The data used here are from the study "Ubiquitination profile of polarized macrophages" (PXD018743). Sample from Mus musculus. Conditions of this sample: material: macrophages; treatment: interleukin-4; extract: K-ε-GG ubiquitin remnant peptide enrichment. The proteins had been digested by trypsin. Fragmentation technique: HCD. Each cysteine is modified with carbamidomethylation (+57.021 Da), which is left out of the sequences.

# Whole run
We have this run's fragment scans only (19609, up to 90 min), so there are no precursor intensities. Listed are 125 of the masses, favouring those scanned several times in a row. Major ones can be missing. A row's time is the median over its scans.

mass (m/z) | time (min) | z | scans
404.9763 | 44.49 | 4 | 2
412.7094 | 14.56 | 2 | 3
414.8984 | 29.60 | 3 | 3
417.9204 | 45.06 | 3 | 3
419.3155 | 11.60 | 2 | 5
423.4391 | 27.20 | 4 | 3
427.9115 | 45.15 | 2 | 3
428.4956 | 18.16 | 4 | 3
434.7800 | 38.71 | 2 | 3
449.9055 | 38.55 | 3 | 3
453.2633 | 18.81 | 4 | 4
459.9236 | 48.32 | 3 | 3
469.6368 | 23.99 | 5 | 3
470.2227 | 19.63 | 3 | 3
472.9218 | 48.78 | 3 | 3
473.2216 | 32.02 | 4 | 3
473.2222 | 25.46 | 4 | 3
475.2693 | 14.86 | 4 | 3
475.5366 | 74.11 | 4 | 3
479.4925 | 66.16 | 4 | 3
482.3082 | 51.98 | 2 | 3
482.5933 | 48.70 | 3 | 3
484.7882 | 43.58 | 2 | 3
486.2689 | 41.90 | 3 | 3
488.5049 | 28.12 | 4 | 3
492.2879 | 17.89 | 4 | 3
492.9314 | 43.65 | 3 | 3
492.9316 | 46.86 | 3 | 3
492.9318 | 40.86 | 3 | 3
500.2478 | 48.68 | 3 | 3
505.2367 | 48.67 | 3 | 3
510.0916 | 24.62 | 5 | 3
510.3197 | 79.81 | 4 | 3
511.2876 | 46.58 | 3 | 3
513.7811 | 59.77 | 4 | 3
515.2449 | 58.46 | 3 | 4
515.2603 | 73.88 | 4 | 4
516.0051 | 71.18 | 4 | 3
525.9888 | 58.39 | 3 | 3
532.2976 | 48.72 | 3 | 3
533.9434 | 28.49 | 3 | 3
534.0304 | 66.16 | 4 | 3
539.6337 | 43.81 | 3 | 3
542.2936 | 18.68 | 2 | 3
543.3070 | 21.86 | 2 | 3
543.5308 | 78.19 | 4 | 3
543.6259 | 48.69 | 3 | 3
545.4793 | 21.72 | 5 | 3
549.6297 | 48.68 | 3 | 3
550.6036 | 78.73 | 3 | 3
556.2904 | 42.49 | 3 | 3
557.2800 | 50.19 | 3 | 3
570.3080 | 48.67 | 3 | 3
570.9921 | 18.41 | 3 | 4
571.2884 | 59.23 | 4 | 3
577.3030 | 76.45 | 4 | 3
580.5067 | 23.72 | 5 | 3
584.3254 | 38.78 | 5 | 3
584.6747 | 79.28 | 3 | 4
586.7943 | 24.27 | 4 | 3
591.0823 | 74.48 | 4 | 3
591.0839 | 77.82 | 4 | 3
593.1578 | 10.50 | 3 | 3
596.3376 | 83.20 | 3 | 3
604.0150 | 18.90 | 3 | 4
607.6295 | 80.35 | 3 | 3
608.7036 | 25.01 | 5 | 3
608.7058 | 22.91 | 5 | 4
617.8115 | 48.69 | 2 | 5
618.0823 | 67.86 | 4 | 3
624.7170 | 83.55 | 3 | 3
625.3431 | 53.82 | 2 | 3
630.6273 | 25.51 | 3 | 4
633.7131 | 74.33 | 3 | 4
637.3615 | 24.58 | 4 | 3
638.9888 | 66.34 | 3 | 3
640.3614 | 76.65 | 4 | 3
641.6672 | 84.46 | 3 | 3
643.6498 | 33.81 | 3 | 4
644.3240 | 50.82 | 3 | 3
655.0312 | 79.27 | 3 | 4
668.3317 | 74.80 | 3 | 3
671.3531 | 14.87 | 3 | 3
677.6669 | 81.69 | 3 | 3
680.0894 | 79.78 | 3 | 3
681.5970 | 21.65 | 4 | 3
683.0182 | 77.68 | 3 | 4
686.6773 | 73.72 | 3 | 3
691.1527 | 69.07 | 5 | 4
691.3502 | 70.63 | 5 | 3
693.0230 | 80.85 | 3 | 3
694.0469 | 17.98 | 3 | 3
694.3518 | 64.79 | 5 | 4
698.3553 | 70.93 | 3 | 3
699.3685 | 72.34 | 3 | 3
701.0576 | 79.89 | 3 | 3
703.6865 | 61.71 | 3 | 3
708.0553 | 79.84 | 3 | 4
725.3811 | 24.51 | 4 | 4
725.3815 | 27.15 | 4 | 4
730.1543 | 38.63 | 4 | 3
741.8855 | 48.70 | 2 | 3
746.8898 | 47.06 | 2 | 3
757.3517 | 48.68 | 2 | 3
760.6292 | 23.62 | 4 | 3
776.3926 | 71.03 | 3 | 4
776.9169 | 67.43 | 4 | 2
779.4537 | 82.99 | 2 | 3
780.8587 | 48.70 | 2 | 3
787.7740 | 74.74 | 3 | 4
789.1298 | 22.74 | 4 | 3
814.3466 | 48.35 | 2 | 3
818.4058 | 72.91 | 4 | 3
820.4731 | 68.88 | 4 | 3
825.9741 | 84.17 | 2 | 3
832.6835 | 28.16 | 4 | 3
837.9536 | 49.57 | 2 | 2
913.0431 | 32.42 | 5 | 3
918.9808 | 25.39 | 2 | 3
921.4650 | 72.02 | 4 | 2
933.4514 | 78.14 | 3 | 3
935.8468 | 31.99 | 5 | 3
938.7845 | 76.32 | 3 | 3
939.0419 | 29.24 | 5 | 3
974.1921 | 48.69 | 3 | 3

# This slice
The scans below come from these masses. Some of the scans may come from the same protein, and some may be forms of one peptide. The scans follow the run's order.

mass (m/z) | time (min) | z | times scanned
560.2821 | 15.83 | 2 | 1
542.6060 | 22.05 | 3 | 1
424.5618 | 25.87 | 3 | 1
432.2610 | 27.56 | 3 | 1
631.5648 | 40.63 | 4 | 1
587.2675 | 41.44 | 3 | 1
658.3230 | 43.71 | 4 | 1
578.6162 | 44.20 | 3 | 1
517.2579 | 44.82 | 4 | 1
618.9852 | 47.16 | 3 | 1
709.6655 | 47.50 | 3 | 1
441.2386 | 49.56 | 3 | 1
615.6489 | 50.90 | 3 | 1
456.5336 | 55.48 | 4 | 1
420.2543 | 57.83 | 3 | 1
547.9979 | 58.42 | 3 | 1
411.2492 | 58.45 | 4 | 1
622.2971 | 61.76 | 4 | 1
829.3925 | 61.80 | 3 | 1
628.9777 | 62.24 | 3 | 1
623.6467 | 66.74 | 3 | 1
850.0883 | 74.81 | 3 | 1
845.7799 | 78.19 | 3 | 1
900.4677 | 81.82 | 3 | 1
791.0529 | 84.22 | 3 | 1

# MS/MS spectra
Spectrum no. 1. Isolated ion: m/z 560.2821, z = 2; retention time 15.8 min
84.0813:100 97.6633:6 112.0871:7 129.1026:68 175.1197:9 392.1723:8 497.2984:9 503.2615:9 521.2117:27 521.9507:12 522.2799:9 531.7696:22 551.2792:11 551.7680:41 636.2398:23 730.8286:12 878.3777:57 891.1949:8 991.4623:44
Annotated peaks: 84.0813 [imm(K-NH3)] | 878.3777 [y6] | 991.4623 [y7] | 551.7680 [parent-NH3^2+] | 521.2117 [y4] | 636.2398 [y5] | 551.2792 [parent-H2O^2+] | 175.1197 [y1] | 392.1723 [y3] | 112.0871 [imm(R-NH3)]
Top candidate: KLK[GG]DEGCR
Match probability: 0.99
Close rivals: none close

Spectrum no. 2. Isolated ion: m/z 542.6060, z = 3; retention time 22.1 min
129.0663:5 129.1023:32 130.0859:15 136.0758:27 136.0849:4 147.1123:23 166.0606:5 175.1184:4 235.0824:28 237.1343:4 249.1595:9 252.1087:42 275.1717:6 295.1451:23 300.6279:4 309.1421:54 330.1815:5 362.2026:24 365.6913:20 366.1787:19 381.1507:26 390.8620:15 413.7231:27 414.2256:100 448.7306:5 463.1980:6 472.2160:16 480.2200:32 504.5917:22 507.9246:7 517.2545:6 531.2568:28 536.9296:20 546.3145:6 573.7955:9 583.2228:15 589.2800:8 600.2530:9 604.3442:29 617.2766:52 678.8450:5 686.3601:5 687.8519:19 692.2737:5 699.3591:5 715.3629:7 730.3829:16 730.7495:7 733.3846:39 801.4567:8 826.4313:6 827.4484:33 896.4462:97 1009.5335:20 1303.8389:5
Annotated peaks: 896.4462 [y7] | 309.1421 [b5^2+] | 617.2766 [b5] | 252.1087 [b2] | 733.3846 [y6] | 129.1023 [y1-H2O] | 480.2200 [b4] | 604.3442 [y5] | 235.0824 [b2-NH3] | 136.0758 [imm(Y)] | 381.1507 [b3] | 362.2026 [y4] | 147.1123 [y1] | 504.5917 [y12^3+] | 1009.5335 [y8] | 536.9296 [parent-NH3^3+] | 687.8519 [y11^2+] | 366.1787 [int HEV] | 130.0859 [y1-NH3] | 573.7955 [y9^2+] | 600.2530 [b5-NH3] | 589.2800 [a5] | 715.3629 [y6-H2O] | 463.1980 [b4-NH3] | 275.1717 [y3] | 129.0663 [int GA] | 448.7306 [y7^2+] | 678.8450 [y11-H2O^2+] | 300.6279 [b5-NH3^2+] | 237.1343 [int VH]
Top candidate: NHEVHIYEK[GG]SGAK
Match probability: 0.99
Close rivals: none close

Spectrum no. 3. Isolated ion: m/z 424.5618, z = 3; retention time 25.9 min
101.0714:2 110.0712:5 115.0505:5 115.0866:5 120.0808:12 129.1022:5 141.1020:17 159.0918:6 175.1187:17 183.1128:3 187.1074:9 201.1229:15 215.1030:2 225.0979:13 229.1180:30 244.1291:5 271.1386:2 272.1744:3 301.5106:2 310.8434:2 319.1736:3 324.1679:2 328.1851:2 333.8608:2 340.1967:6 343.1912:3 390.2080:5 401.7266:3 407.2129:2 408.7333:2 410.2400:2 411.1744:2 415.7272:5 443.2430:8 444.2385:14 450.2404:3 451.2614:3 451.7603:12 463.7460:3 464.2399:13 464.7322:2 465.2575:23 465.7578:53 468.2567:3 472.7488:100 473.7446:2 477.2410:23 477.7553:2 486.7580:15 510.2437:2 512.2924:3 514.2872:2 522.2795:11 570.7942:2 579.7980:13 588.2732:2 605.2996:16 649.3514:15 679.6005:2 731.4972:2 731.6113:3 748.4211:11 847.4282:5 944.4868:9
Annotated peaks: 472.7488 [y7^2+] | 229.1180 [b2] | 477.2410 [y4] | 175.1187 [y1] | 605.2996 [y5] | 201.1229 [a2] | 579.7980 [y9^2+] | 464.2399 [y7-NH3^2+] | 522.2795 [y8^2+] | 187.1074 [int DV-CO] | 944.4868 [y7] | 340.1967 [int PK[GG]] | 390.2080 [y3] | 847.4282 [y6] | 468.2567 [int PK[GG]Q] | 463.7460 [y7-H2O^2+] | 588.2732 [y5-NH3] | 570.7942 [y9-H2O^2+] | 328.1851 [b3] | 101.0714 [imm(Q)] | 215.1030 [int DV]
Top candidate: LDVPK[GG]QSSQR
Match probability: 0.99
Close rivals: none close

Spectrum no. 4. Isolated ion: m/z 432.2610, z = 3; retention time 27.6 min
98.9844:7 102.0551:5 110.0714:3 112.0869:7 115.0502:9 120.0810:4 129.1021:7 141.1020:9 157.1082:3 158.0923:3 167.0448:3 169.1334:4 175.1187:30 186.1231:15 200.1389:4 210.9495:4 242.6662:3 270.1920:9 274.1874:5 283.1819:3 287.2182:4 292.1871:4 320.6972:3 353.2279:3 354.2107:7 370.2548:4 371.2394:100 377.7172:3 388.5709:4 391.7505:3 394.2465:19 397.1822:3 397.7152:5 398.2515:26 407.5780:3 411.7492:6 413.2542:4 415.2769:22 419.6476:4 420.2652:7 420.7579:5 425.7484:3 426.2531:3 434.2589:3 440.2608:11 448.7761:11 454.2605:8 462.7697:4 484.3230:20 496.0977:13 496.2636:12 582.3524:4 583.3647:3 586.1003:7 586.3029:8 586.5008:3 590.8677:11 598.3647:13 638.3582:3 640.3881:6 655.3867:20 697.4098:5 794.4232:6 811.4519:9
Annotated peaks: 371.2394 [y3] | 175.1187 [y1] | 398.2515 [b3] | 484.3230 [y4] | 655.3867 [y6] | 186.1231 [y3^2+] | 598.3647 [y5] | 270.1920 [b2] | 811.4519 [b6] | 454.2605 [b7-NH3^2+] | 112.0869 [imm(R-NH3)] | 354.2107 [y3-NH3] | 794.4232 [b6-NH3] | 640.3881 [b4] | 697.4098 [b5] | 274.1874 [y2] | 397.7152 [b6-NH3^2+] | 370.2548 [a3] | 462.7697 [b7^2+] | 638.3582 [y6-NH3] | 158.0923 [y1-NH3] | 320.6972 [b4^2+] | 157.1082 [y1-H2O] | 242.6662 [y4^2+] | 426.2531 [parent-H2O^3+] | 353.2279 [y3-H2O]
Top candidate: RLQK[GG]GNLPVR
Match probability: 0.99
Close rivals: none close

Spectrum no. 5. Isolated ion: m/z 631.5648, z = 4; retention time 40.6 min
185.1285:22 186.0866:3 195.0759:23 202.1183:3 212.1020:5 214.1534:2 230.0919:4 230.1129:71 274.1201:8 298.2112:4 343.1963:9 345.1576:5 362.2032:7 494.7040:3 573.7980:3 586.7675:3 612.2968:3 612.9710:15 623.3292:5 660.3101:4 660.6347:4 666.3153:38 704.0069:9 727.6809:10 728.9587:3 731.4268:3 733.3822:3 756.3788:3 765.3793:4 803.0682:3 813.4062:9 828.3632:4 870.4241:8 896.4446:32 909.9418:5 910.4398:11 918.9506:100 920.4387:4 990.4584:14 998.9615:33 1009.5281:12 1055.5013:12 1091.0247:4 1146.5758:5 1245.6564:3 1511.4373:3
Relative to scan 2, this peptide measures about 897.43 Da heavier. The peaks in common include that scan's y4, y6, y7, y8 and y9^2+.
Annotated peaks: 918.9506 [y15^2+] | 230.1129 [b2] | 666.3153 [y16^3+] | 998.9615 [y16^2+] | 896.4446 [y7] | 185.1285 [int IA] | 612.9710 [y15^3+] | 990.4584 [y16-NH3^2+] | 1009.5281 [y8] | 1055.5013 [y17^2+] | 910.4398 [y15-NH3^2+] | 727.6809 [y18^3+] | 813.4062 [y13^2+] | 343.1963 [b3] | 704.0069 [y17^3+] | 870.4241 [y14^2+] | 274.1201 [int IC] | 362.2032 [y4] | 345.1576 [int AIC] | 1146.5758 [y9] | 909.9418 [y15-H2O^2+] | 212.1020 [b2-H2O] | 623.3292 [y10^2+] | 1091.0247 [y18^2+] | 765.3793 [y19^3+] | 298.2112 [int IAI] | 1245.6564 [y10] | 733.3822 [y6] | 573.7980 [y9^2+] | 756.3788 [y12^2+] | 202.1183 [y5^3+]
Top candidate: TQIAICPNNHEVHIYEK[GG]SGAK
Match probability: 0.99
Close rivals: none close

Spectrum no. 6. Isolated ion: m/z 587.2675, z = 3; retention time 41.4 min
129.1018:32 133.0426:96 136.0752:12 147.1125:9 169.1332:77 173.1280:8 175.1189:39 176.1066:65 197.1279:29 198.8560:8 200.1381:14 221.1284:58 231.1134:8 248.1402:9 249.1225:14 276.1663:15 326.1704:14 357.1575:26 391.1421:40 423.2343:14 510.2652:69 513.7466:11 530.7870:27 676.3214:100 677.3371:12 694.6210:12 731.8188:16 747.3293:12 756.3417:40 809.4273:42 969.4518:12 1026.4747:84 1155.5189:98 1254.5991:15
Annotated peaks: 676.3214 [y11^2+] | 1155.5189 [y9] | 133.0426 [imm(C(cam))] | 1026.4747 [y8] | 169.1332 [int PV-CO] | 510.2652 [y4] | 221.1284 [a2] | 809.4273 [y6] | 756.3417 [y12^2+] | 391.1421 [b3-H2O] | 175.1189 [y1] | 197.1279 [int PV] | 357.1575 [int CPV] | 276.1663 [y2] | 1254.5991 [y10] | 326.1704 [int PVE] | 249.1225 [b2] | 423.2343 [y3] | 969.4518 [y7] | 747.3293 [y12-H2O^2+] | 513.7466 [y8^2+] | 231.1134 [b2-H2O]
Top candidate: FTCPVEGCGK[GG]SFTR
Match probability: 0.99
Close rivals: none close

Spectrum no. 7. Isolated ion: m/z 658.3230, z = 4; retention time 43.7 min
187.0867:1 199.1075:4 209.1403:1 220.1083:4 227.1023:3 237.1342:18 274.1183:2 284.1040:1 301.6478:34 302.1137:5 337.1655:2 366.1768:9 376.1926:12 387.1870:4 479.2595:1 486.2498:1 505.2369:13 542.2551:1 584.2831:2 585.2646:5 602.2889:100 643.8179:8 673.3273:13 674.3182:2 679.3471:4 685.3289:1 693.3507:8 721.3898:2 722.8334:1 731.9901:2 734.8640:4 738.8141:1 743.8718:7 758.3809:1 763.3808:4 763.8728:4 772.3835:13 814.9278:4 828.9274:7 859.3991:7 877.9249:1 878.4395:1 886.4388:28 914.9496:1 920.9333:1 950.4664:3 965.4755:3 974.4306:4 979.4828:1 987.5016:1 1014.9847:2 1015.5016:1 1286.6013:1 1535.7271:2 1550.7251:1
Annotated peaks: 602.2889 [y5] | 301.6478 [y5^2+] | 886.4388 [b15^2+] | 237.1342 [b2] | 772.3835 [b13^2+] | 505.2369 [y4] | 673.3273 [y6] | 376.1926 [y3] | 366.1768 [b3] | 643.8179 [b10^2+] | 693.3507 [b11^2+] | 743.8718 [b12^2+] | 828.9274 [b14^2+] | 859.3991 [y7] | 302.1137 [int DW] | 585.2646 [y5-NH3] | 387.1870 [int TGID] | 763.8728 [b13-NH3^2+] | 974.4306 [y8] | 734.8640 [b12-H2O^2+] | 763.3808 [b13-H2O^2+] | 199.1075 [int PE-CO] | 227.1023 [int PE] | 274.1183 [int DW-CO] | 721.3898 [b5] | 584.2831 [y5-H2O] | 337.1655 [y6^2+] | 1014.9847 [b17^2+] | 209.1403 [a2] | 987.5016 [b7] | 877.9249 [b15-NH3^2+] | 979.4828 [b16^2+] | 479.2595 [b4]
Top candidate: VHELK[GG]EHNGQVTGIDWAPESNR
Match probability: 0.99
Close rivals: none close

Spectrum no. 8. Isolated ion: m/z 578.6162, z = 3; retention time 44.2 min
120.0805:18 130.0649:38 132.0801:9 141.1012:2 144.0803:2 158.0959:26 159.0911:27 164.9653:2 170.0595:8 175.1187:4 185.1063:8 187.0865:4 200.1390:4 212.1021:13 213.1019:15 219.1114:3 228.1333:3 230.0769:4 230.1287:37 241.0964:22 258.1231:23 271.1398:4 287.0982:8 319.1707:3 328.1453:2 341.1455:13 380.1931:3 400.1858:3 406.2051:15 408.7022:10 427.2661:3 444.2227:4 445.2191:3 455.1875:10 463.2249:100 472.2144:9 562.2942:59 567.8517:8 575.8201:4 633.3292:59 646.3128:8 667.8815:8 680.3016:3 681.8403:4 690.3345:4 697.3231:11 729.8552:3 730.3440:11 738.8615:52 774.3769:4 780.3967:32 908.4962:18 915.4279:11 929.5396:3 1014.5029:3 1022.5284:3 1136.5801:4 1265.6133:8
Annotated peaks: 463.2249 [y5] | 562.2942 [y6] | 633.3292 [y7] | 738.8615 [y13^2+] | 230.1287 [a2] | 780.3967 [y8] | 159.0911 [imm(W)] | 258.1231 [b2] | 120.0805 [imm(F)] | 406.2051 [y4] | 341.1455 [int PNE] | 212.1021 [int PN] | 730.3440 [y13-NH3^2+] | 697.3231 [int PNENK[GG]] | 455.1875 [int PNEN] | 1265.6133 [y11] | 774.3769 [y14^2+] | 1136.5801 [y10] | 690.3345 [y12^2+] | 175.1187 [y1] | 1022.5284 [y9] | 729.8552 [y13-H2O^2+] | 319.1707 [y3] | 219.1114 [int FA] | 228.1333 [int AVG] | 445.2191 [y5-H2O]
Top candidate: WAPNENK[GG]FAVGSGSR
Match probability: 0.99
Close rivals: none close

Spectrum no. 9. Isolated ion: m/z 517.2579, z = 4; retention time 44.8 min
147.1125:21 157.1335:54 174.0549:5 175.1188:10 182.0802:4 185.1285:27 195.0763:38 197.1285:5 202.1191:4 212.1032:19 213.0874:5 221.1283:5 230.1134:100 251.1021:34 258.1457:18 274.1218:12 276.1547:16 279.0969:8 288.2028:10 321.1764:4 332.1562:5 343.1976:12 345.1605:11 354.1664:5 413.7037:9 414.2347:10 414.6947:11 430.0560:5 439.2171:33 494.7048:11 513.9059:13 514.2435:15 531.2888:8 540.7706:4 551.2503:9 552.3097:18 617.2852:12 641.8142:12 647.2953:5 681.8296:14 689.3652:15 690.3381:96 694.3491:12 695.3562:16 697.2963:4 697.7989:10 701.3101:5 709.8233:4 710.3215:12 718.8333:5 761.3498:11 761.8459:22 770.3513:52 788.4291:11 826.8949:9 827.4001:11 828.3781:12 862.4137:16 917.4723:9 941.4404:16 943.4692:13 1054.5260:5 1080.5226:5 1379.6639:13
Against scan 5, this peptide measures about 457.23 Da lighter. The peaks in common include that scan's b2 and b3. Moved by the same mass, divided by the ion's charge: scan 5's y6 to 276.1547 (y2 here), y7 to 439.2171 (y3 here), y10 to 788.4291 (y6 here), y14^2+ to 641.8142 (y10^2+ here), y15^2+ to 690.3381 (y11^2+ here).
Annotated peaks: 230.1134 [b2] | 690.3381 [y11^2+] | 157.1335 [int IA-CO] | 770.3513 [y12^2+] | 439.2171 [y3] | 185.1285 [int IA] | 761.8459 [y12-NH3^2+] | 147.1125 [y1] | 212.1032 [b2-H2O] | 258.1457 [y2-H2O] | 862.4137 [y14^2+] | 276.1547 [y2] | 689.3652 [y5] | 514.2435 [y12^3+ M+1] | 681.8296 [y11-NH3^2+] | 1379.6639 [y11] | 513.9059 [y12^3+] | 274.1218 [int IC] | 343.1976 [b3] | 641.8142 [y10^2+] | 788.4291 [y6] | 827.4001 [y13^2+ M+1] | 761.3498 [y12-H2O^2+] | 345.1605 [int AIC] | 414.2347 [b4] | 917.4723 [y7] | 826.8949 [y13^2+] | 213.0874 [b2-NH3] | 1054.5260 [y8] | 202.1191 [a2]
Top candidate: TQIAICPNNHEVHIYEK
Match probability: 0.99
Close rivals: none close

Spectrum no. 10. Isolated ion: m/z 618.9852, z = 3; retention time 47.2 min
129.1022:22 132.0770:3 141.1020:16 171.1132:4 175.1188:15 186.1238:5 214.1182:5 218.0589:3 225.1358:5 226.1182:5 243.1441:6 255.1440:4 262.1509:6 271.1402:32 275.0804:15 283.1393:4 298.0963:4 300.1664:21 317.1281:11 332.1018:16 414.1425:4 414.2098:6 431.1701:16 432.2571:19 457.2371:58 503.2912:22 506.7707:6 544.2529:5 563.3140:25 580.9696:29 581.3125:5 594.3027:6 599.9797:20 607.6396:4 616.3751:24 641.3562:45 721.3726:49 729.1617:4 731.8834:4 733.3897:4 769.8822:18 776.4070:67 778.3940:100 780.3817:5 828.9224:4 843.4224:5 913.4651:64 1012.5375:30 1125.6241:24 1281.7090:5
Annotated peaks: 778.3940 [y14^2+] | 776.4070 [y7] | 913.4651 [y8] | 457.2371 [y8^2+] | 721.3726 [y13^2+] | 641.3562 [y12^2+] | 1012.5375 [y9] | 563.3140 [y10^2+] | 616.3751 [y6] | 1125.6241 [y10] | 503.2912 [y5] | 300.1664 [b2] | 599.9797 [y15^3+] | 432.2571 [y4] | 769.8822 [y14-NH3^2+] | 431.1701 [int NCGV] | 332.1018 [int NCG] | 175.1188 [y1] | 275.0804 [int NC] | 317.1281 [int CGV] | 243.1441 [y5-H2O^2+] | 414.2098 [b3] | 506.7707 [y9^2+] | 262.1509 [y2] | 1281.7090 [y12] | 298.0963 [int HC] | 171.1132 [int GI] | 283.1393 [b2-NH3] | 218.0589 [int CG]
Top candidate: GK[GG]NCGVLVHCLAGISR
Match probability: 0.99
Close rivals: none close

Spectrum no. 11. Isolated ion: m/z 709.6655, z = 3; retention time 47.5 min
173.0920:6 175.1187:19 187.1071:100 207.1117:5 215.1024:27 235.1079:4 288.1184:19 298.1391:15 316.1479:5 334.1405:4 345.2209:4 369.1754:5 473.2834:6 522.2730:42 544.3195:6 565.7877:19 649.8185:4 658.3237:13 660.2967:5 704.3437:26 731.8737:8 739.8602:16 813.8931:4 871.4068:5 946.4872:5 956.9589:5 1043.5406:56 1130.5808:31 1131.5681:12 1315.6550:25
Annotated peaks: 187.1071 [a2] | 1043.5406 [y8] | 522.2730 [y8^2+] | 1130.5808 [y9] | 215.1024 [b2] | 704.3437 [y6] | 1315.6550 [y11] | 288.1184 [int TAD] | 175.1187 [y1] | 565.7877 [y9^2+] | 739.8602 [y12^2+] | 298.1391 [b3-H2O] | 658.3237 [y11^2+] | 473.2834 [y4] | 173.0920 [int TA] | 544.3195 [y5] | 369.1754 [b4-H2O] | 946.4872 [y7] | 956.9589 [y16^2+] | 316.1479 [b3] | 649.8185 [y11-NH3^2+] | 345.2209 [y3] | 334.1405 [int ADF]
Top candidate: DVTADFYGQSPK[GG]CAQAVR
Match probability: 0.99
Close rivals: none close

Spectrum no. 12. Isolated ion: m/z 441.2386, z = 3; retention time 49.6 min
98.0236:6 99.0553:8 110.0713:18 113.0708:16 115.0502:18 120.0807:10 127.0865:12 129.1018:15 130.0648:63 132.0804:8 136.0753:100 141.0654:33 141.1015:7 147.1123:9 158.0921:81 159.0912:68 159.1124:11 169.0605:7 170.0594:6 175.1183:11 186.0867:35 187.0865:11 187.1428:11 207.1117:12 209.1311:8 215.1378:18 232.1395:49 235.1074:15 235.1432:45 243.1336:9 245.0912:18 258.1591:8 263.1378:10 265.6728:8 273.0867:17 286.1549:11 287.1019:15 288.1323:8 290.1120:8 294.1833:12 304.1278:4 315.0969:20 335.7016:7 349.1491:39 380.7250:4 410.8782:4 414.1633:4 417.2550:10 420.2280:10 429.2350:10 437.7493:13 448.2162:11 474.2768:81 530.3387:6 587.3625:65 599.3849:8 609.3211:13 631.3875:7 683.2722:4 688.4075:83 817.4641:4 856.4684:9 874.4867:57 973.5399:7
Annotated peaks: 136.0753 [imm(Y)] | 688.4075 [y5] | 158.0921 [a2] | 474.2768 [y3] | 159.0912 [imm(W)] | 587.3625 [y4] | 874.4867 [y6] | 232.1395 [y2] | 235.1432 [int YV-CO] | 349.1491 [b3] | 186.0867 [b2] | 215.1378 [int TL] | 235.1074 [int AY] | 437.7493 [y6^2+] | 294.1833 [y4^2+] | 207.1117 [int AY-CO] | 175.1183 [y1] | 187.1428 [int TL-CO] | 286.1549 [int VW] | 448.2162 [b4] | 429.2350 [y6-NH3^2+] | 263.1378 [int YV] | 856.4684 [y6-H2O] | 258.1591 [int VW-CO] | 288.1323 [int WT] | 169.0605 [b2-NH3] | 335.7016 [y5-H2O^2+]
Top candidate: NAYVWTLK[GG]GR
Match probability: 0.99
Close rivals: none close

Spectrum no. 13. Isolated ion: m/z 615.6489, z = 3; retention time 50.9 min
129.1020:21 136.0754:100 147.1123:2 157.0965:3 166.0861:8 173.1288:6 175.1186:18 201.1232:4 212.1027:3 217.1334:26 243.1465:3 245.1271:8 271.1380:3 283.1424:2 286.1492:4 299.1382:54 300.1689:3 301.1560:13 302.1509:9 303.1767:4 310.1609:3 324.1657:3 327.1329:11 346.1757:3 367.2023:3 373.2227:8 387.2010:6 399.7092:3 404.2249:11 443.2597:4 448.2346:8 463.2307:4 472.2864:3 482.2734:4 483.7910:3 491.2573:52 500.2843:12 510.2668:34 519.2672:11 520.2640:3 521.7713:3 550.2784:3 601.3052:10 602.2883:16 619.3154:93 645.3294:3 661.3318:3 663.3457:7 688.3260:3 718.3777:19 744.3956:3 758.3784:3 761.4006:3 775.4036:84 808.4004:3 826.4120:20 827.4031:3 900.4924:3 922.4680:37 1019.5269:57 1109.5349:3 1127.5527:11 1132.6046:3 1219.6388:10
Annotated peaks: 136.0754 [imm(Y)] | 619.3154 [y5] | 775.4036 [y7] | 1019.5269 [y9] | 299.1382 [a2] | 491.2573 [y4] | 922.4680 [y8] | 510.2668 [y9^2+] | 217.1334 [int PF-CO] | 129.1020 [int GV-CO] | 826.4120 [b6] | 718.3777 [y6] | 175.1186 [y1] | 602.2883 [y5-NH3] | 301.1560 [y5-H2O^2+] | 500.2843 [int GK[GG]SL] | 404.2249 [y3] | 1127.5527 [b9] | 327.1329 [b2] | 601.3052 [y5-H2O] | 1219.6388 [y11] | 302.1509 [int PFG] | 245.1271 [int PF] | 387.2010 [y3-NH3] | 173.1288 [int SL-CO] | 201.1232 [int SL] | 443.2597 [int K[GG]SL] | 463.2307 [int YGK[GG]] | 303.1767 [y2] | 286.1492 [y2-NH3] | 1132.6046 [y10] | 827.4031 [b14-NH3^2+] | 758.3784 [y7-NH3] | 1109.5349 [b9-H2O] | 808.4004 [b6-H2O] | 310.1609 [y5^2+] | 157.0965 [int GV]
Top candidate: YYGK[GG]SLPFGVQSTQR
Match probability: 0.99
Close rivals: none close

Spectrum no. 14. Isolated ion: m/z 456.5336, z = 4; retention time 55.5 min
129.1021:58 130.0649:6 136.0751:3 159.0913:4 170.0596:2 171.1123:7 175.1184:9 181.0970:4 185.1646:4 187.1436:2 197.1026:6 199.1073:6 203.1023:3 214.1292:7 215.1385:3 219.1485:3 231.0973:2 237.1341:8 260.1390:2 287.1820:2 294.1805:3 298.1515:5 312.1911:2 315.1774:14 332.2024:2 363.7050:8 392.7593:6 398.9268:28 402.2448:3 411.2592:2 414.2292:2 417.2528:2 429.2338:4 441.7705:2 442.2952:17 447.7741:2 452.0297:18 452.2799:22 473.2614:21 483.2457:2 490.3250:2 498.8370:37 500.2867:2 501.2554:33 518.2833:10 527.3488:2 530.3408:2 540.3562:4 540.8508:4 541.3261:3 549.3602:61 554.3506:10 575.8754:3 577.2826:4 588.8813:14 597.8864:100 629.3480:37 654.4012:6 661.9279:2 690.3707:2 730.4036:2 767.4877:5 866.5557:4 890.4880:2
Annotated peaks: 597.8864 [y10^2+] | 549.3602 [y9^2+] | 629.3480 [b5] | 498.8370 [y8^2+] | 501.2554 [b4] | 398.9268 [y10^3+] | 452.2799 [parent-NH3^4+] | 473.2614 [a4] | 452.0297 [parent-H2O^4+] | 442.2952 [y7^2+] | 315.1774 [b3] | 588.8813 [y10-H2O^2+] | 175.1184 [y1] | 363.7050 [b6^2+] | 171.1123 [int PT-CO] | 214.1292 [b2] | 197.1026 [b2-NH3] | 392.7593 [y6^2+] | 199.1073 [int PT] | 654.4012 [y5-NH3] | 767.4877 [y6-NH3] | 298.1515 [b3-NH3] | 159.0913 [imm(W)] | 181.0970 [int PT-H2O] | 540.3562 [y9-H2O^2+] | 866.5557 [y7-NH3] | 540.8508 [y9-NH3^2+] | 402.2448 [y3] | 215.1385 [int TL] | 294.1805 [int PTL-H2O] | 287.1820 [a3] | 661.9279 [y11^2+] | 483.2457 [b4-H2O] | 414.2292 [b7^2+] | 187.1436 [int TL-CO] | 411.2592 [int PTLV] | 490.3250 [y8-NH3^2+] | 312.1911 [int PTL]
Top candidate: GRTWKPTLVILRINR
Match probability: 0.99
Close rivals: none close

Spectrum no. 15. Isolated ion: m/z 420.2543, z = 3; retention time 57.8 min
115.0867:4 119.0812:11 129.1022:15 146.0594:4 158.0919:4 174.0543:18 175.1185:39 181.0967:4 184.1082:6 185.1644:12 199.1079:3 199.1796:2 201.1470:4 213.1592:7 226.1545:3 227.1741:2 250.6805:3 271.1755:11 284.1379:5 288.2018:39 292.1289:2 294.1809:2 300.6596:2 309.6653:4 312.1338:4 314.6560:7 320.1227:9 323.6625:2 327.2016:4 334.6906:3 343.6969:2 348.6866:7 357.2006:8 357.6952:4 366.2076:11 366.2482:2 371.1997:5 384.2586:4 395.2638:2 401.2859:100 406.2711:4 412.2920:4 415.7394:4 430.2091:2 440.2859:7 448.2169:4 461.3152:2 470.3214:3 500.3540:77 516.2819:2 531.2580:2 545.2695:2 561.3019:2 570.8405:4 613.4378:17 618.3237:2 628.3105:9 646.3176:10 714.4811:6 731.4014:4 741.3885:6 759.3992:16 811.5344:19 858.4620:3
Annotated peaks: 401.2859 [y3] | 500.3540 [y4] | 175.1185 [y1] | 288.2018 [y2] | 811.5344 [y7] | 613.4378 [y5] | 759.3992 [b6] | 185.1644 [int LV-CO] | 271.1755 [y2-NH3] | 646.3176 [b5] | 628.3105 [b5-H2O] | 320.1227 [b2] | 440.2859 [int KPTL] | 314.6560 [b5-H2O^2+] | 213.1592 [int LV] | 741.3885 [b6-H2O] | 714.4811 [y6] | 371.1997 [b6-H2O^2+] | 406.2711 [y7^2+] | 158.0919 [y1-NH3] | 327.2016 [int KPT] | 570.8405 [y9-NH3^2+] | 181.0967 [int PT-H2O] | 731.4014 [a6] | 384.2586 [y3-NH3] | 201.1470 [y3^2+] | 448.2169 [b3] | 470.3214 [y8^2+] | 250.6805 [y4^2+] | 199.1079 [int PT] | 226.1545 [int KP] | 858.4620 [b7] | 199.1796 [int IL-CO] | 227.1741 [int IL] | 430.2091 [b3-H2O] | 461.3152 [y8-H2O^2+] | 292.1289 [a2] | 323.6625 [b5^2+] | 618.3237 [a5] | 545.2695 [b4]
Top candidate: TW[Dioxidation]KPTLVILR
Match probability: 0.90
Close rivals: none close

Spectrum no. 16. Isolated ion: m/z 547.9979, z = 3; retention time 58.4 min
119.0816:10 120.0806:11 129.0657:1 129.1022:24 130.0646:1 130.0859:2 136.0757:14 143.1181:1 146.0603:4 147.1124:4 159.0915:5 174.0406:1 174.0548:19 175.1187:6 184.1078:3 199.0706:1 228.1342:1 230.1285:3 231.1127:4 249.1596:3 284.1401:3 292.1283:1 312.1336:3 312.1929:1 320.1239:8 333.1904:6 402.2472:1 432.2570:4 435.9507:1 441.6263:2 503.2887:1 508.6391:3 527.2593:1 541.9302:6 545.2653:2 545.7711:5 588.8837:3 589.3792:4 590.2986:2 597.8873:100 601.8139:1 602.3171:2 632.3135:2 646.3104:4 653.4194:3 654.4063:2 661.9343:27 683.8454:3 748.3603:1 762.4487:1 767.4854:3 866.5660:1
Compared with scan 15, the neutral mass is about 383.23 Da heavier. The peaks in common include that scan's b2, b4 and y1. Moved by the same mass, divided by the ion's charge: that scan's y7^2+ to 597.8873 (y10^2+ here), y8^2+ to 661.9343 (y11^2+ here).
Annotated peaks: 597.8873 [y10^2+] | 661.9343 [y11^2+] | 320.1239 [b2] | 175.1187 [y1] | 159.0915 [imm(W)] | 589.3792 [y10-NH3^2+] | 588.8837 [y10-H2O^2+] | 767.4854 [y6-NH3] | 653.4194 [y11-NH3^2+] | 654.4063 [y5-NH3] | 441.6263 [y11^3+] | 545.2653 [b4] | 292.1283 [a2] | 527.2593 [b4-H2O] | 402.2472 [y3] | 762.4487 [y12-NH3^2+] | 228.1342 [int IN] | 312.1929 [int PTL]
Top candidate: TW[Dioxidation]KPTLVILRINR
Match probability: 0.90
Close rivals: none close

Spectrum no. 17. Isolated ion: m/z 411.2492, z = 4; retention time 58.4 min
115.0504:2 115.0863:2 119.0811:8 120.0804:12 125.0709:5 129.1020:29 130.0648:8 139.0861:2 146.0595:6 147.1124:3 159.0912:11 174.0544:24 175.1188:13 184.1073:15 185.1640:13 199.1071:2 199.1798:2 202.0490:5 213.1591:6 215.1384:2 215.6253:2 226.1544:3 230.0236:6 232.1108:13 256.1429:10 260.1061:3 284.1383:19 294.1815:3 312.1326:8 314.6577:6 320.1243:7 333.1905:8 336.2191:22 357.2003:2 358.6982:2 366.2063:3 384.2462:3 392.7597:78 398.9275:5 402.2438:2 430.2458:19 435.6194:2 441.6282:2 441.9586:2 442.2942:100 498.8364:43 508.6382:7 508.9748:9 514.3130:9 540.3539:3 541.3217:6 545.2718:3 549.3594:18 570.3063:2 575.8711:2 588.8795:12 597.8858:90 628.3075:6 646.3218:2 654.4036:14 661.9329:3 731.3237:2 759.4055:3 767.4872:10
The same neutral mass as scan 16, at another charge and at about the same time. Shared peaks include that scan's b2, b4, y1, y3, y10^2+, y11^2+ and y11^3+.
Annotated peaks: 442.2942 [y7^2+] | 597.8858 [y10^2+] | 392.7597 [y6^2+] | 498.8364 [y8^2+] | 336.2191 [y5^2+] | 549.3594 [y9^2+] | 654.4036 [y5-NH3] | 175.1188 [y1] | 185.1640 [int LV-CO] | 588.8795 [y10-H2O^2+] | 159.0912 [imm(W)] | 767.4872 [y6-NH3] | 514.3130 [y12^3+] | 320.1243 [b2] | 213.1591 [int LV] | 541.3217 [y4-NH3] | 314.6577 [b5-H2O^2+] | 628.3075 [b5-H2O] | 398.9275 [y10^3+] | 759.4055 [b6] | 661.9329 [y11^2+] | 384.2462 [y6-NH3^2+] | 540.3539 [y9-H2O^2+] | 226.1544 [int KP] | 545.2718 [b4] | 441.9586 [y11^3+ M+1] | 646.3218 [b5] | 199.1071 [int PT] | 402.2438 [y3] | 441.6282 [y11^3+] | 215.1384 [int TL]
Top candidate: TW[Dioxidation]KPTLVILRINR
Match probability: 0.90
Close rivals: none close

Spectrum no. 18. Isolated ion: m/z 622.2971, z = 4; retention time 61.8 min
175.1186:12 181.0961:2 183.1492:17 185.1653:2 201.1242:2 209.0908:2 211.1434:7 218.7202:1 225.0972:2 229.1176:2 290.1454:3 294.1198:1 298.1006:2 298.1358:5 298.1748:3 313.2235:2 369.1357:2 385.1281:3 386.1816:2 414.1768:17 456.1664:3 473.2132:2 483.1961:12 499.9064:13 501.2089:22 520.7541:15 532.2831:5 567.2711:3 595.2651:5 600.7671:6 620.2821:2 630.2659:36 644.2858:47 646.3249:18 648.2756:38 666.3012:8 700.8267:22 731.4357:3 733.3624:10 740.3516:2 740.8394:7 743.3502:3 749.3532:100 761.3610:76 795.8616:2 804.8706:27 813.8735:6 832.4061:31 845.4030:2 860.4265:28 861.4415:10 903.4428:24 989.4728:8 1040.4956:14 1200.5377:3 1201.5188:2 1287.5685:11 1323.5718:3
Annotated peaks: 749.3532 [y11^2+] | 761.3610 [b6] | 644.2858 [y9^2+] | 648.2756 [b5] | 630.2659 [b5-H2O] | 832.4061 [y5] | 860.4265 [b7] | 804.8706 [y12-H2O^2+] | 903.4428 [y6] | 700.8267 [y10^2+] | 501.2089 [b4] | 646.3249 [y4] | 183.1492 [int PI-CO] | 414.1768 [b3] | 520.7541 [y7^2+] | 1040.4956 [y7] | 499.9064 [y11^3+] | 175.1186 [y1] | 483.1961 [b4-H2O] | 1287.5685 [y9] | 733.3624 [a6] | 989.4728 [b8] | 666.3012 [int PISCHA] | 211.1434 [int PI] | 740.8394 [y11-NH3^2+] | 600.7671 [y8^2+] | 813.8735 [y12^2+] | 595.2651 [int PISCH] | 532.2831 [y3] | 290.1454 [y2] | 456.1664 [int SCHA] | 1200.5377 [y8] | 743.3502 [b6-H2O] | 298.1748 [int PIS] | 385.1281 [int SCH] | 740.3516 [y11-H2O^2+] | 201.1242 [int IS] | 620.2821 [a5] | 386.1816 [a3] | 473.2132 [a4] | 225.0972 [int HS] | 369.1357 [int CHA] | 229.1176 [int VE]
Top candidate: [Acetyl]-AYHSFLVEPISCHAWNK[GG]DR
Match probability: 0.99
Close rivals: none close

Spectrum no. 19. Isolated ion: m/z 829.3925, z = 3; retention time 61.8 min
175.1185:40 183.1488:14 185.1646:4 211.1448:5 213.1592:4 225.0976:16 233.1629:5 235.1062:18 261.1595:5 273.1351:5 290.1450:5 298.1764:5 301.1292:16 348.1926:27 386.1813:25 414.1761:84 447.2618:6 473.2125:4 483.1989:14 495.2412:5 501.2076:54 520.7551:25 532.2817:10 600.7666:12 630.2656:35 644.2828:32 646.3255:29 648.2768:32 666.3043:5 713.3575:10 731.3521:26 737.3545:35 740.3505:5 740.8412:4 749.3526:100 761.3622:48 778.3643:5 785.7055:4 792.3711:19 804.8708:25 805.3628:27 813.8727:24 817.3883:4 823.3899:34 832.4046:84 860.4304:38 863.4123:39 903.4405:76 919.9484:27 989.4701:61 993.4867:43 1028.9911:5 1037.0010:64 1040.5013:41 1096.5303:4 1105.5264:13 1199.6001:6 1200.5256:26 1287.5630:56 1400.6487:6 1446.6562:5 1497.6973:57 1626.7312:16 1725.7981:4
Same neutral mass as scan 18, in a different charge state and at about the same time. Recurring here: that scan's y7, y7^2+, y8, y8^2+, y9, y9^2+, y11^2+ and y12^2+.
Annotated peaks: 749.3526 [y11^2+] | 414.1761 [b3] | 832.4046 [y5] | 903.4405 [y6] | 1037.0010 [y16^2+] | 989.4701 [b8] | 1497.6973 [y11] | 1287.5630 [y9] | 501.2076 [b4] | 761.3622 [b6] | 993.4867 [y15^2+] | 1040.5013 [y7] | 175.1185 [y1] | 863.4123 [y13^2+] | 860.4304 [b7] | 737.3545 [y17^3+] | 630.2656 [b5-H2O] | 823.3899 [parent-H2O^3+] | 648.2768 [b5] | 644.2828 [y9^2+] | 646.3255 [y4] | 348.1926 [int SFL] | 919.9484 [y14^2+] | 805.3628 [y12-NH3^2+] | 1200.5256 [y8] | 804.8708 [y12-H2O^2+] | 386.1813 [a3] | 520.7551 [y7^2+] | 813.8727 [y12^2+] | 792.3711 [b13^2+] | 235.1062 [int SF] | 301.1292 [int YH] | 1626.7312 [y12] | 225.0976 [int HS] | 183.1488 [int PI-CO] | 483.1989 [b4-H2O] | 1105.5264 [y17^2+] | 600.7666 [y8^2+] | 532.2817 [y3] | 447.2618 [int SFLV] | 1199.6001 [b10] | 1400.6487 [y10] | 273.1351 [int YH-CO] | 298.1764 [int PIS] | 740.3505 [y11-H2O^2+] | 666.3043 [int PISCHA] | 261.1595 [int FL] | 1446.6562 [b12] | 211.1448 [int PI] | 233.1629 [int FL-CO] | 495.2412 [b8^2+] | 290.1450 [y2] | 185.1646 [int LV-CO] | 1096.5303 [y17-H2O^2+] | 213.1592 [int LV] | 473.2125 [a4] | 740.8412 [y11-NH3^2+] | 1725.7981 [y13]
Top candidate: [Acetyl]-AYHSFLVEPISCHAWNK[GG]DR
Match probability: 0.99
Close rivals: none close

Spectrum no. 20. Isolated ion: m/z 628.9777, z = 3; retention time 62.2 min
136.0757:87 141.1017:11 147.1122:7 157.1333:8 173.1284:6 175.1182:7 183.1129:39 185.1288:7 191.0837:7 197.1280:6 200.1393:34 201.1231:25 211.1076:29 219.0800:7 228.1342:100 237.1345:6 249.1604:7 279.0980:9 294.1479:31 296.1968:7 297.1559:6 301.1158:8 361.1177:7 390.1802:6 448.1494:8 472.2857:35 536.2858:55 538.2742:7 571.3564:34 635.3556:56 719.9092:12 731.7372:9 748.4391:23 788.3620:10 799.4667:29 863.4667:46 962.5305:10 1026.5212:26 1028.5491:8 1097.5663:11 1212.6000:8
Annotated peaks: 228.1342 [b2] | 136.0757 [imm(Y)] | 635.3556 [y4] | 536.2858 [y3] | 863.4667 [y6] | 183.1129 [int LS-H2O] | 472.2857 [y3-CH4SO] | 200.1393 [a2] | 571.3564 [y4-CH4SO] | 294.1479 [y2] | 799.4667 [y6-CH4SO] | 211.1076 [b2-NH3] | 1026.5212 [y7] | 201.1231 [int LS] | 748.4391 [y5] | 1097.5663 [y8] | 788.3620 [b7] | 962.5305 [y7-CH4SO] | 279.0980 [int YD] | 448.1494 [int SMND] | 301.1158 [int NDA] | 1212.6000 [y9] | 361.1177 [int MND] | 147.1122 [y1] | 191.0837 [int SM-CO] | 219.0800 [int SM] | 390.1802 [int K[GG]M[Oxidation]] | 173.1284 [int LS-CO]
Top candidate: LNLSMNDAYDIVK[GG]M[Oxidation]K
Match probability: 0.99
Close rivals: none close

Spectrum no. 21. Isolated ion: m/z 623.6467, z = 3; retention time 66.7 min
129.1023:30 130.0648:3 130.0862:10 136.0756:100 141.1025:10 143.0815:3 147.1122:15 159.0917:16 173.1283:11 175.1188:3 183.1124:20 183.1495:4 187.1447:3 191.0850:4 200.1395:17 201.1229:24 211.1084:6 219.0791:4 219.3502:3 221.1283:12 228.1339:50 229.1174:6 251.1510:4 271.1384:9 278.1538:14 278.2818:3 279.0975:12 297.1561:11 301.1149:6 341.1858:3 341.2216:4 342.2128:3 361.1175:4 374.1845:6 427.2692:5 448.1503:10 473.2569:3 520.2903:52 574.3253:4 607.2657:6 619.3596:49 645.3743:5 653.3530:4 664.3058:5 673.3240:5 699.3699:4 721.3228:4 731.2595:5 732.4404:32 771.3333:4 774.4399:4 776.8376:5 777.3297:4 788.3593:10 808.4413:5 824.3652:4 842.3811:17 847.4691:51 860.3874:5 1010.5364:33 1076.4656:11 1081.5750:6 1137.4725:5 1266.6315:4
Relative to scan 20, this peptide measures about 15.99 Da lighter. The peaks in common include that scan's b2, b7 and y1. Shifted by that mass: scan 20's y2 to 278.1538, y3 to 520.2903, y4 to 619.3596, y5 to 732.4404, y6 to 847.4691.
Annotated peaks: 136.0756 [imm(Y)] | 520.2903 [y3] | 847.4691 [y6] | 228.1339 [b2] | 619.3596 [y4] | 1010.5364 [y7] | 732.4404 [y5] | 129.1023 [y1-H2O] | 201.1229 [int LS] | 183.1124 [int LS-H2O] | 842.3811 [b8-NH3] | 200.1395 [a2] | 147.1122 [y1] | 278.1538 [y2] | 279.0975 [int YD] | 173.1283 [int LS-CO] | 130.0862 [y1-NH3] | 788.3593 [b7] | 448.1503 [int SMND] | 374.1845 [int K[GG]M] | 211.1084 [b2-NH3] | 1081.5750 [y8] | 229.1174 [int DI] | 301.1149 [int NDA] | 1137.4725 [b10] | 673.3240 [b6] | 191.0850 [int SM-CO] | 361.1175 [int MND] | 219.0791 [int SM] | 341.2216 [b3] | 771.3333 [b7-NH3] | 342.2128 [int VK[GG]] | 473.2569 [int VK[GG]M]
Top candidate: LNLSMNDAYDIVK[GG]MK
Match probability: 0.99
Close rivals: none close

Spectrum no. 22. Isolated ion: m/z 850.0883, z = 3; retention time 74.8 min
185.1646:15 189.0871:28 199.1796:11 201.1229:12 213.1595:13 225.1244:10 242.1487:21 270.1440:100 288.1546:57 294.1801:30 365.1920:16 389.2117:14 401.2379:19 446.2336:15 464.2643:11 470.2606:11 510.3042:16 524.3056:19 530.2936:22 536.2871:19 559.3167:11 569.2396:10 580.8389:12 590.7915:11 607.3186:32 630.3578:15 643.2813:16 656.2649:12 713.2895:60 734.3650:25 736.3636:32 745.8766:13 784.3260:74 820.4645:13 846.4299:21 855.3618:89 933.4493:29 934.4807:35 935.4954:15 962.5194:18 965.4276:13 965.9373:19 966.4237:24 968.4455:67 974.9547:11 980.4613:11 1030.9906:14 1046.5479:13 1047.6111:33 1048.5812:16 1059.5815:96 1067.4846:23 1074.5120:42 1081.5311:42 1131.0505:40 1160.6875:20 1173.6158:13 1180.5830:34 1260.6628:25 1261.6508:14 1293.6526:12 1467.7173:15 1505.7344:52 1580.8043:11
Annotated peaks: 270.1440 [b3-H2O] | 855.3618 [y8] | 784.3260 [y7] | 968.4455 [y9] | 713.2895 [y6] | 288.1546 [b3] | 1505.7344 [y14] | 1081.5311 [y10] | 1074.5120 [y19^2+] | 1131.0505 [y20^2+] | 294.1801 [y2] | 189.0871 [b2] | 734.3650 [b13^2+] | 965.9373 [y17-NH3^2+] | 401.2379 [b4] | 1467.7173 [b13] | 185.1646 [int VL-CO] | 1030.9906 [y18^2+] | 213.1595 [int VL] | 201.1229 [int TV] | 656.2649 [y5] | 1580.8043 [b14] | 470.2606 [b5-H2O] | 569.2396 [y4]
Top candidate: STVLSLDW[Trp->Kynurenin]HPNNVLLAAGSCDFK
Match probability: 0.85
Close rivals: none close

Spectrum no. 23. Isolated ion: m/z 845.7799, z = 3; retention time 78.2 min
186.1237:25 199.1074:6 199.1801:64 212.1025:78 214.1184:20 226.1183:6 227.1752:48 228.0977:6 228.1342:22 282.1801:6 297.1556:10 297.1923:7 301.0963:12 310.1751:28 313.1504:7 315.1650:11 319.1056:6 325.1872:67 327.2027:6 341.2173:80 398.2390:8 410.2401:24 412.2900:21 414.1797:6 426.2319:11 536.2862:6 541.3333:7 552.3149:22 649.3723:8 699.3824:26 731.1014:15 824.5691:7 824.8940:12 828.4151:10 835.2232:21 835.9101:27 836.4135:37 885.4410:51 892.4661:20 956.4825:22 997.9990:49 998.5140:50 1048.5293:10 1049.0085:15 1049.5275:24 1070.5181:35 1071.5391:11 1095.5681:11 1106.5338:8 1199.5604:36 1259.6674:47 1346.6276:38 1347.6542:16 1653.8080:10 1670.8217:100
Annotated peaks: 1670.8217 [y13] | 341.2173 [b3] | 212.1025 [int PN] | 325.1872 [int PNL] | 199.1801 [a2] | 885.4410 [y6] | 997.9990 [y16^2+] | 227.1752 [b2] | 1346.6276 [y10] | 836.4135 [y13^2+ M+1] | 1199.5604 [y9] | 1070.5181 [y8] | 310.1751 [y2] | 835.9101 [y13^2+] | 699.3824 [y4] | 186.1237 [int NV-CO] | 552.3149 [y3] | 956.4825 [y7] | 228.1342 [int LN] | 214.1184 [int NV] | 892.4661 [y14^2+] | 315.1650 [int NVT] | 426.2319 [int TPNL] | 1048.5293 [y17^2+] | 297.1556 [int NVT-H2O] | 828.4151 [y5] | 1653.8080 [y13-NH3] | 541.3333 [b5] | 313.1504 [int TPN] | 199.1074 [int TP] | 327.2027 [int LNV]
Top candidate: ILNVTPNLPNLFENAGEFK[GG]YK
Match probability: 0.99
Close rivals: none close

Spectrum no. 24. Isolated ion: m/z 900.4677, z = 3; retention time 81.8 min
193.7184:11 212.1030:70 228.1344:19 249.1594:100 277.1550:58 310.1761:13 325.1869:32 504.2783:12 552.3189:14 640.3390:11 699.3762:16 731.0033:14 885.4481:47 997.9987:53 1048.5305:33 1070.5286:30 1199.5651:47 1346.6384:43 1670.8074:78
Annotated peaks: 249.1594 [a2] | 1670.8074 [y13] | 212.1030 [int PN] | 277.1550 [b2] | 997.9987 [y16^2+] | 1199.5651 [y9] | 885.4481 [y6] | 1346.6384 [y10] | 1048.5305 [y17^2+] | 325.1869 [int PNL] | 1070.5286 [y8] | 228.1344 [int LN] | 699.3762 [y4] | 552.3189 [y3] | 310.1761 [y2] | 504.2783 [b4]
Top candidate: YILNVTPNLPNLFENAGEFK[GG]YK picked at isotope +1
Match probability: 0.99
Close rivals: none close

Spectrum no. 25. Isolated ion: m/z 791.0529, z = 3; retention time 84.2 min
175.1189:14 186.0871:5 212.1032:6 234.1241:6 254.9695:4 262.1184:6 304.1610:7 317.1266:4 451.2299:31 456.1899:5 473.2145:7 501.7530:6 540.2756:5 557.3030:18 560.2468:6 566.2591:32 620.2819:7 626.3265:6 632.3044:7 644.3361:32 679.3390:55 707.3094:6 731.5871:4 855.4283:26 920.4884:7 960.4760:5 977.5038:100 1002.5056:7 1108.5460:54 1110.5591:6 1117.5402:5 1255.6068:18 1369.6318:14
Annotated peaks: 977.5038 [y8] | 679.3390 [y5] | 1108.5460 [y9] | 566.2591 [y4] | 644.3361 [b5] | 451.2299 [y3] | 855.4283 [b7] | 1255.6068 [y10] | 557.3030 [b4] | 175.1189 [y1] | 473.2145 [int PNFN] | 632.3044 [b10^2+] | 1002.5056 [b8] | 920.4884 [y7] | 620.2819 [int PNFNF] | 304.1610 [y2] | 262.1184 [int NF] | 234.1241 [int NF-CO] | 212.1032 [int PN] | 626.3265 [b5-H2O] | 501.7530 [b8^2+] | 186.0871 [int GQ] | 960.4760 [y8-NH3] | 540.2756 [b4-NH3] | 317.1266 [int MGQ]
Top candidate: K[GG]SNISPNFNFMGQLLDFER
Match probability: 0.99
Close rivals: none close

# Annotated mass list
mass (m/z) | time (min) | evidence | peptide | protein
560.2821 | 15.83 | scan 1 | KLK[GG]DEGCR | Dusp6
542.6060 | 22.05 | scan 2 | NHEVHIYEK[GG]SGAK | Arpc1b
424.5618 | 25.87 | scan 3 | LDVPK[GG]QSSQR | Arpc1b
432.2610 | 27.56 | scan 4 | RLQK[GG]GNLPVR | Dusp6
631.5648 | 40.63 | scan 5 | TQIAICPNNHEVHIYEK[GG]SGAK | Arpc1b
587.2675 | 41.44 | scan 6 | FTCPVEGCGK[GG]SFTR | Zxdb (or a close relative)
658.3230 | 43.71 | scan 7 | VHELK[GG]EHNGQVTGIDWAPESNR | Arpc1b
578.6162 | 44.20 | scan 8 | WAPNENK[GG]FAVGSGSR | Arpc1b
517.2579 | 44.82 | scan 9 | TQIAICPNNHEVHIYEK | Arpc1b
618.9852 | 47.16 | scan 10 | GK[GG]NCGVLVHCLAGISR | Dusp6
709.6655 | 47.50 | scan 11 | DVTADFYGQSPK[GG]CAQAVR | Dpp7
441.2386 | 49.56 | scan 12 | NAYVWTLK[GG]GR | Arpc1b
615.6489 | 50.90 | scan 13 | YYGK[GG]SLPFGVQSTQR | Dpp7
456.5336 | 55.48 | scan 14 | GRTWKPTLVILRINR | Arpc1b
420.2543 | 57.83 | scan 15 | TW[Dioxidation]KPTLVILR | Arpc1b
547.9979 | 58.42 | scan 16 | TW[Dioxidation]KPTLVILRINR | Arpc1b
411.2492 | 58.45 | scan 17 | TW[Dioxidation]KPTLVILRINR | Arpc1b
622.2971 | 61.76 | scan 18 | [Acetyl]-AYHSFLVEPISCHAWNK[GG]DR | Arpc1b
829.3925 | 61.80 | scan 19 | [Acetyl]-AYHSFLVEPISCHAWNK[GG]DR | Arpc1b
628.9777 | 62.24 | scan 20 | LNLSMNDAYDIVK[GG]M[Oxidation]K | Dusp6
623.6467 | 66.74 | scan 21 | LNLSMNDAYDIVK[GG]MK | Dusp6
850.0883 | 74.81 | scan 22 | STVLSLDW[Trp->Kynurenin]HPNNVLLAAGSCDFK | Arpc1b (or a close relative)
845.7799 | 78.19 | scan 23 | ILNVTPNLPNLFENAGEFK[GG]YK | Dusp6
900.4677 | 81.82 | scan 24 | YILNVTPNLPNLFENAGEFK[GG]YK picked at isotope +1 | Dusp6
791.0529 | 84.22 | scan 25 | K[GG]SNISPNFNFMGQLLDFER | Dusp6 (or a close relative)

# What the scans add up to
- Scans 1, 4, 10, 20, 21, 23, 24 and 25: 7 peptides of Dual specificity protein phosphatase 6 (Dusp6, Q9DBB1). These scans cover residues 65-74, 121-128, 235-256, 284-299 and 312-345 of its 381 residues. 1 of the peptides could also come from a close relative.
- Scans 2, 3, 5, 7, 8, 9, 12, 14, 15, 16, 17, 18, 19 and 22: 12 peptides of Actin-related protein 2/3 complex subunit 1B (Arpc1b, Q9WV32). These scans cover residues 2-41, 45-66, 75-97, 104-118, 143-165 and 285-294 of its 372 residues. 1 of the peptides could also come from a close relative.
- Scans 11 and 13: 2 peptides of Dipeptidyl peptidase 2 (Dpp7, Q9ET22). These scans cover residues 119-133 and 214-231 of its 506 residues.